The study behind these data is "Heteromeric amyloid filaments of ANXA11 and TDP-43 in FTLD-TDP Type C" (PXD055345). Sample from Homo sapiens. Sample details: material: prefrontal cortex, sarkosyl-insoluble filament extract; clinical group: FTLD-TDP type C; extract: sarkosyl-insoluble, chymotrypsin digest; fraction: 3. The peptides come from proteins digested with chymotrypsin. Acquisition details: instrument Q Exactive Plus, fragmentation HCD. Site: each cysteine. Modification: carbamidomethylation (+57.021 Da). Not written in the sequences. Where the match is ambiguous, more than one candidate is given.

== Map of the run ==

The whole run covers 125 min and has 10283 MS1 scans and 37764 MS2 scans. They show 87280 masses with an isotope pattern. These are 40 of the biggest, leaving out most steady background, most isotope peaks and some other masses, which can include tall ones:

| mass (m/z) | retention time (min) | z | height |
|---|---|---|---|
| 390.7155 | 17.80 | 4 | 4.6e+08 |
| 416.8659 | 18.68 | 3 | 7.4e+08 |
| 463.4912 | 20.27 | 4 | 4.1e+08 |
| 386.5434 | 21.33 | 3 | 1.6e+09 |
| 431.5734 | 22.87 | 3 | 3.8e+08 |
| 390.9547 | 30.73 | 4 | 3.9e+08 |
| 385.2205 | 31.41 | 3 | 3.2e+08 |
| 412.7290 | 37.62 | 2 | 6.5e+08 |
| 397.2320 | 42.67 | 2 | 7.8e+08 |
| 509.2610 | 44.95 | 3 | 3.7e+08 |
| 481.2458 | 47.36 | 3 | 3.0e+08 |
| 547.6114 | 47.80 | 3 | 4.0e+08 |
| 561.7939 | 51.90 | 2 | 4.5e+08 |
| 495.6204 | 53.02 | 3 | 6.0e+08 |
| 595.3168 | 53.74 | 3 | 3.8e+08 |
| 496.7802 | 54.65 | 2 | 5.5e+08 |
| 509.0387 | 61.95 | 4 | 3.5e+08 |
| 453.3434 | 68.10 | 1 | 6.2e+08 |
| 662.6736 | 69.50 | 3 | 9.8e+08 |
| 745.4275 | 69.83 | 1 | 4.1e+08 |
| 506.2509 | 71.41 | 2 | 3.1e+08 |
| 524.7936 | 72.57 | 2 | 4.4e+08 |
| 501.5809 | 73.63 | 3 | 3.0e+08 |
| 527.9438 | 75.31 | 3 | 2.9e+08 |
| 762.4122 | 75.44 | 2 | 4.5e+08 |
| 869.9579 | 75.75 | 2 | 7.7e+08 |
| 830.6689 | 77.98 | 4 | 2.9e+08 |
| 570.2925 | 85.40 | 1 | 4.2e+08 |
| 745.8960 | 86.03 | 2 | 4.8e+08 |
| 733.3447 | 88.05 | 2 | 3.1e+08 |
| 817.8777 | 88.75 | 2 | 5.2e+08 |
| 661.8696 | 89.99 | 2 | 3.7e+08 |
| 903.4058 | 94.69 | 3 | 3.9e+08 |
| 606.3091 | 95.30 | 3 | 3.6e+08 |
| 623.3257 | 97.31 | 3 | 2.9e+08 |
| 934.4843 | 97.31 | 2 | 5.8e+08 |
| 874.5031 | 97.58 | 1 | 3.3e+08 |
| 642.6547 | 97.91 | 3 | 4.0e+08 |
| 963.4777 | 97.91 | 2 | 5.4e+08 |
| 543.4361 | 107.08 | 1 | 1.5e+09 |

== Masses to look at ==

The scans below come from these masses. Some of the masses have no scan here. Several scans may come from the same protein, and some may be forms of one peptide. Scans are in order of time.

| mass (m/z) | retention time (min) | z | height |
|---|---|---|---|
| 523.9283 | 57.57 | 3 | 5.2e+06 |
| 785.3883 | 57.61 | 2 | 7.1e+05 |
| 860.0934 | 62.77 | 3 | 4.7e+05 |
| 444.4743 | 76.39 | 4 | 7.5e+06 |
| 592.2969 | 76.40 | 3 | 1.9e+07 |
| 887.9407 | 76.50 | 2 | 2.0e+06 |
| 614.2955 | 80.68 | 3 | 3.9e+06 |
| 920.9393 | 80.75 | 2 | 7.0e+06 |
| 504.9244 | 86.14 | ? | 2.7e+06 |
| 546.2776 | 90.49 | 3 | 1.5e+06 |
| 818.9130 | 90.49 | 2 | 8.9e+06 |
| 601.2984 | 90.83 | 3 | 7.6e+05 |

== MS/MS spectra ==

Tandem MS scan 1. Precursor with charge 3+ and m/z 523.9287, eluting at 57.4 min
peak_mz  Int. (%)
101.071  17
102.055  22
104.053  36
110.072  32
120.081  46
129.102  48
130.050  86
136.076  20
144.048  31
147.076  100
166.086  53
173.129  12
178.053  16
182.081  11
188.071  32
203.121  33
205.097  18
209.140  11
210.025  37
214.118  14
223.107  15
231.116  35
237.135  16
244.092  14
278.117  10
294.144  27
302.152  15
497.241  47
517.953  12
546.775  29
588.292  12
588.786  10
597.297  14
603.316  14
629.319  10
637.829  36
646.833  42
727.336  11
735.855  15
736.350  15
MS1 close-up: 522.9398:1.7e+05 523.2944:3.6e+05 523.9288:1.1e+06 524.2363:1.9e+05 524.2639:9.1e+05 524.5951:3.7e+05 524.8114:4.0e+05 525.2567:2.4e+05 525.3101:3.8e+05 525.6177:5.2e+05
Possible sequences:
1) VNEEDHLRVISMQ, 99%
From: Creatine kinase B-type (CKB, P12277)
Fragment matches:
- 147.076: y1
- 278.117: y2
- 735.855: y12^2
- 214.118: b2
- 497.241: b8^2
- 546.775: b9^2
- 603.316: b10^2
- 646.833: b11^2
- 130.050: y1-NH3
- 727.336: y12-NH3^2
- 637.829: b11-H2O^2
- 244.092: int. NE
- 101.071: immonium Q
- 102.055: immonium E
- 104.053: immonium M
- 110.072: immonium H

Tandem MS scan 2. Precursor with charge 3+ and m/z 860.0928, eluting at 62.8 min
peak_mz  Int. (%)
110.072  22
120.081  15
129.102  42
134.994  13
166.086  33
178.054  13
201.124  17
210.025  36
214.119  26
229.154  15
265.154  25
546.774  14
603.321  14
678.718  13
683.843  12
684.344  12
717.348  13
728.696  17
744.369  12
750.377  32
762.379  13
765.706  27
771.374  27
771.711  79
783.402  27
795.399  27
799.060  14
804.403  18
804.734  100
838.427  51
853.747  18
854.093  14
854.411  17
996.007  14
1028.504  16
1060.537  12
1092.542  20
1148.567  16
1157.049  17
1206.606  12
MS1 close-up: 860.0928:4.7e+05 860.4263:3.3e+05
Possible sequences:
1) VNEEDHLRVISM[Oxidation]QKGGNMKEVF at M+2, 30%
2) VNEEDHLRVISMQKGGNM[Oxidation]KEVF at M+2, 20%
3) VNEEDHLRVISM[Oxidation]QKGGN[Deamidated]MKEVF at M+1, 5%
From: Creatine kinase B-type (CKB, P12277), if the peptide is right
Fragment matches (top candidate):
- 166.086: y1
- 265.154: y2
- 214.119: b2
- 1092.542: b9
- 546.774: b9^2
- 603.321: b10^2
- 853.747: parent-NH3^3
- 110.072: immonium H
- 120.081: immonium F

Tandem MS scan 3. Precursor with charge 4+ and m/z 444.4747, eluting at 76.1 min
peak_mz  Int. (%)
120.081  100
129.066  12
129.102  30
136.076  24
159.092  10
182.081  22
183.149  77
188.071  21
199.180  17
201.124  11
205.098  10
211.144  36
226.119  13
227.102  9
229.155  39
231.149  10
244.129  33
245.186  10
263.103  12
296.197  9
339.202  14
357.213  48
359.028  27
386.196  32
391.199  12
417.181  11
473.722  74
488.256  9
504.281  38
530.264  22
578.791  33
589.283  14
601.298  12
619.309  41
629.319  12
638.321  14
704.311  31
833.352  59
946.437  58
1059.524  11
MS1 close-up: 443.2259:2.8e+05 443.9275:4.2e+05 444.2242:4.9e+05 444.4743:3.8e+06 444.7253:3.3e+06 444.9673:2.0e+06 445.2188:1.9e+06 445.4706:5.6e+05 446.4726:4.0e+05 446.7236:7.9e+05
Possible sequences:
1) KDLFDPIIEDRHGGY, 99%
From: Creatine kinase B-type (CKB, P12277)
Fragment matches:
- 182.081: y1
- 589.283: y5
- 704.311: y6
- 833.352: y7
- 417.181: y7^2
- 946.437: y8
- 473.722: y8^2
- 1059.524: y9
- 530.264: y9^2
- 578.791: y10^2
- 386.196: y10^3
- 244.129: b2
- 357.213: b3
- 504.281: b4
- 619.309: b5
- 226.119: b2-H2O
- 227.102: b2-NH3
- 339.202: b3-H2O
- 601.298: b5-H2O
- 183.149: int. PI-CO
- 211.144: int. PI
- 263.103: int. FD
- 120.081: immonium F
- 136.076: immonium Y

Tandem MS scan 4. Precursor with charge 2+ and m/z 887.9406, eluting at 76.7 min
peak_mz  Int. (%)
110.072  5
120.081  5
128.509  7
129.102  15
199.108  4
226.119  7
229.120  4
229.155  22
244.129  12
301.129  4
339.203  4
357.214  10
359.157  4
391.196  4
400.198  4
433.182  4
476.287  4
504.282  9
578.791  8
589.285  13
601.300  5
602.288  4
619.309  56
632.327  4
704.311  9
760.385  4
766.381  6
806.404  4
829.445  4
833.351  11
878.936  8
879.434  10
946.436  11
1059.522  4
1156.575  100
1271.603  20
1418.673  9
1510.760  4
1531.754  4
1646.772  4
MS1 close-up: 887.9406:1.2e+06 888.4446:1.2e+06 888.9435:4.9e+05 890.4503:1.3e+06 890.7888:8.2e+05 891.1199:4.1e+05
Same neutral mass as scan 3, at another charge. The peaks in common include scan 3's b4, b5, y5, y6, y7, y8, y9 and y10^2.
Possible sequences:
1) KDLFDPIIEDRHGGY, 99%
From: Creatine kinase B-type (CKB, P12277)
Fragment matches:
- 433.182: y4
- 589.285: y5
- 704.311: y6
- 833.351: y7
- 946.436: y8
- 1059.522: y9
- 1156.575: y10
- 578.791: y10^2
- 1271.603: y11
- 1418.673: y12
- 1531.754: y13
- 766.381: y13^2
- 1646.772: y14
- 244.129: b2
- 357.214: b3
- 504.282: b4
- 619.309: b5
- 829.445: b7
- 226.119: b2-H2O
- 339.203: b3-H2O
- 601.300: b5-H2O
- 602.288: b5-NH3
- 760.385: b13-NH3^2
- 476.287: a4
- 878.936: parent-H2O^2
- 879.434: parent-NH3^2
- 229.120: int. DL
- 110.072: immonium H
- 120.081: immonium F

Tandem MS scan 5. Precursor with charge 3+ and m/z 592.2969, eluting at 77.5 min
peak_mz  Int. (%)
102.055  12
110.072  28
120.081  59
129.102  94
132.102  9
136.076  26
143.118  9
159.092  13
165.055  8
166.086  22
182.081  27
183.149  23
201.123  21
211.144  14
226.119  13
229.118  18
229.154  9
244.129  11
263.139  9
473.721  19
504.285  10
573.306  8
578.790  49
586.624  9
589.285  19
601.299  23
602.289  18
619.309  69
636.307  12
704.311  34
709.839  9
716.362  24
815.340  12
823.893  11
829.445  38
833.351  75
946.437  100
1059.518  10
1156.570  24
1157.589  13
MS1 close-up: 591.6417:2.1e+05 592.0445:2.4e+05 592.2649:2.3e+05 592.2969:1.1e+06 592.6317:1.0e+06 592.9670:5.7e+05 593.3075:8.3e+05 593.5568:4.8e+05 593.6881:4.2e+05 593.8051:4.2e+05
The same neutral mass as scan 3, at another charge. The peaks in common include that scan's y1, y5, y6, y7, y8, y8^2, y9 and y10^2.
Possible sequences:
1) KDLFDPIIEDRHGGY, 99%
From: Creatine kinase B-type (CKB, P12277)
Fragment matches:
- 182.081: y1
- 589.285: y5
- 704.311: y6
- 833.351: y7
- 946.437: y8
- 473.721: y8^2
- 1059.518: y9
- 1156.570: y10
- 578.790: y10^2
- 636.307: y11^2
- 709.839: y12^2
- 823.893: y14^2
- 244.129: b2
- 504.285: b4
- 619.309: b5
- 716.362: b6
- 829.445: b7
- 815.340: y7-H2O
- 226.119: b2-H2O
- 601.299: b5-H2O
- 602.289: b5-NH3
- 586.624: parent-NH3^3
- 183.149: int. PI-CO
- 201.123: int. DL-CO
- 211.144: int. PI
- 229.118: int. DL
- 102.055: immonium E
- 110.072: immonium H
- 120.081: immonium F
- 136.076: immonium Y

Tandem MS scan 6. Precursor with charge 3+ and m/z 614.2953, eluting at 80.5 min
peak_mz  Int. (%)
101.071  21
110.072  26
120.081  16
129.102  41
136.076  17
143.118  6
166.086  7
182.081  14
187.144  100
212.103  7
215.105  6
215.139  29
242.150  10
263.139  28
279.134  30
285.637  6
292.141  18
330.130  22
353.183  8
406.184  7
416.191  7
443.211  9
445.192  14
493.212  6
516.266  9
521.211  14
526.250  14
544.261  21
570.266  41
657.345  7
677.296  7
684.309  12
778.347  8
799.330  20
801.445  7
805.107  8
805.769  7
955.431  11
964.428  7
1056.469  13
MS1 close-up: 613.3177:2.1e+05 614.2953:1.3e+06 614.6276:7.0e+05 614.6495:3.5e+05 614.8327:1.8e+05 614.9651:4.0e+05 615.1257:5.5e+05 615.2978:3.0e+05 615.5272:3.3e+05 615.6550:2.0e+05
Possible sequences:
1) TLDDVIQTGVDNPGHPY, 99%
From: Creatine kinase B-type (CKB, P12277)
Fragment matches:
- 182.081: y1
- 279.134: y2
- 416.191: y3
- 570.266: y5
- 285.637: y5^2
- 684.309: y6
- 799.330: y7
- 955.431: y9
- 1056.469: y10
- 215.139: b2
- 445.192: b4
- 544.261: b5
- 657.345: b6
- 526.250: b5-H2O
- 187.144: a2
- 516.266: a5
- 212.103: int. NP
- 242.150: int. IQ
- 292.141: int. PGH
- 330.130: int. DDV
- 406.184: int. NPGH
- 443.211: int. LDDV
- 101.071: immonium Q
- 110.072: immonium H
- 136.076: immonium Y

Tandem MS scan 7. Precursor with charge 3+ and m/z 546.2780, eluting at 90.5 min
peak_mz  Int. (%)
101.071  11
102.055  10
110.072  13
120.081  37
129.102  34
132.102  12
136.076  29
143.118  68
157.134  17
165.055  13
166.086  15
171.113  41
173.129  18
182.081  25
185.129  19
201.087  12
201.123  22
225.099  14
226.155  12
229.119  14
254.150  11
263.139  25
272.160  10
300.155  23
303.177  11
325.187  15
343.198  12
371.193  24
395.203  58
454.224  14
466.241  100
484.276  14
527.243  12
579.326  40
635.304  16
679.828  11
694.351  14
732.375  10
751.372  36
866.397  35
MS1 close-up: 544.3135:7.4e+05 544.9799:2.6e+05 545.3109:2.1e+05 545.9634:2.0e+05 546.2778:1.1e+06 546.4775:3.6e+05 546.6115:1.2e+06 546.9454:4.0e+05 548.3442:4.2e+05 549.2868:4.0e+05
Possible sequences:
1) AVEALSSLDGDLAGRY, 99%
From: Creatine kinase B-type (CKB, P12277)
Fragment matches:
- 182.081: y1
- 395.203: y3
- 466.241: y4
- 579.326: y5
- 694.351: y6
- 751.372: y7
- 866.397: y8
- 171.113: b2
- 300.155: b3
- 371.193: b4
- 484.276: b5
- 143.118: a2
- 272.160: a3
- 343.198: a4
- 157.134: int. AL-CO
- 173.129: int. LS-CO
- 185.129: int. AL
- 201.087: int. EA
- 201.123: int. LS
- 229.119: int. VE
- 102.055: immonium E
- 136.076: immonium Y

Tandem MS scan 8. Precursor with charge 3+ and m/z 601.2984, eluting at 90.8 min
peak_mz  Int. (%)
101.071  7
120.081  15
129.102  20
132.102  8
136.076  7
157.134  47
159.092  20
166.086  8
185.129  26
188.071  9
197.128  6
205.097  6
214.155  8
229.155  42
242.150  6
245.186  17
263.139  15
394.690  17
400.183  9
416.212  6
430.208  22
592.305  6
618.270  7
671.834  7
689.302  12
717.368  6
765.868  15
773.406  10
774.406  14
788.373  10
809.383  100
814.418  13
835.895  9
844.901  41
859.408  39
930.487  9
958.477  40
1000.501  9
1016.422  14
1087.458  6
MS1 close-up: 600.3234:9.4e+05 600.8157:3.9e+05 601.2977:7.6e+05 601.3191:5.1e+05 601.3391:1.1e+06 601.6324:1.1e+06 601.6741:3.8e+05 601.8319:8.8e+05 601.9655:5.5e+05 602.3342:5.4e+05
Possible sequences:
1) LASGMARDWPDARGIW, 99%
From: Creatine kinase B-type (CKB, P12277) (or a close relative)
Fragment matches:
- 205.097: y1
- 717.368: y6
- 814.418: y7
- 1000.501: y8
- 671.834: y11^2
- 765.868: y13^2
- 809.383: y14^2
- 844.901: y15^2
- 185.129: b2
- 835.895: y15-H2O^2
- 157.134: a2
- 159.092: immonium W

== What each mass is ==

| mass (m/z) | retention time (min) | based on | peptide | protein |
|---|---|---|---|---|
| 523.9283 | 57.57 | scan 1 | VNEEDHLRVISMQ | CKB |
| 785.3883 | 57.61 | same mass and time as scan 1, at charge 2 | VNEEDHLRVISMQ | CKB |
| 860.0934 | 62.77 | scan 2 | VNEEDHLRVISM[Oxidation]QKGGNMKEVF at M+2 (only a guess) | CKB, if the peptide is right |
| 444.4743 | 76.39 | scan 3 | KDLFDPIIEDRHGGY | CKB |
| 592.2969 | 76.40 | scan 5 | KDLFDPIIEDRHGGY | CKB |
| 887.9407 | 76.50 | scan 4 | KDLFDPIIEDRHGGY | CKB |
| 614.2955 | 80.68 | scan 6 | TLDDVIQTGVDNPGHPY | CKB |
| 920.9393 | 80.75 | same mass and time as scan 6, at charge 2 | TLDDVIQTGVDNPGHPY | CKB |
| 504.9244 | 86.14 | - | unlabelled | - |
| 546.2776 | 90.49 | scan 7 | AVEALSSLDGDLAGRY | CKB |
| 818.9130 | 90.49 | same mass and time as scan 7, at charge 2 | AVEALSSLDGDLAGRY | CKB |
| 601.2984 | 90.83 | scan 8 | LASGMARDWPDARGIW | CKB (or a close relative) |

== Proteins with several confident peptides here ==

- Scans 1, 3, 4, 5, 6, 7 and 8: 5 peptides of Creatine kinase B-type (CKB, P12277). These scans cover residues 52-68, 86-100, 158-173, 203-218 and 229-241 of its 381 residues. 1 of the peptides could also come from a close relative. Scan 2 may belong here too.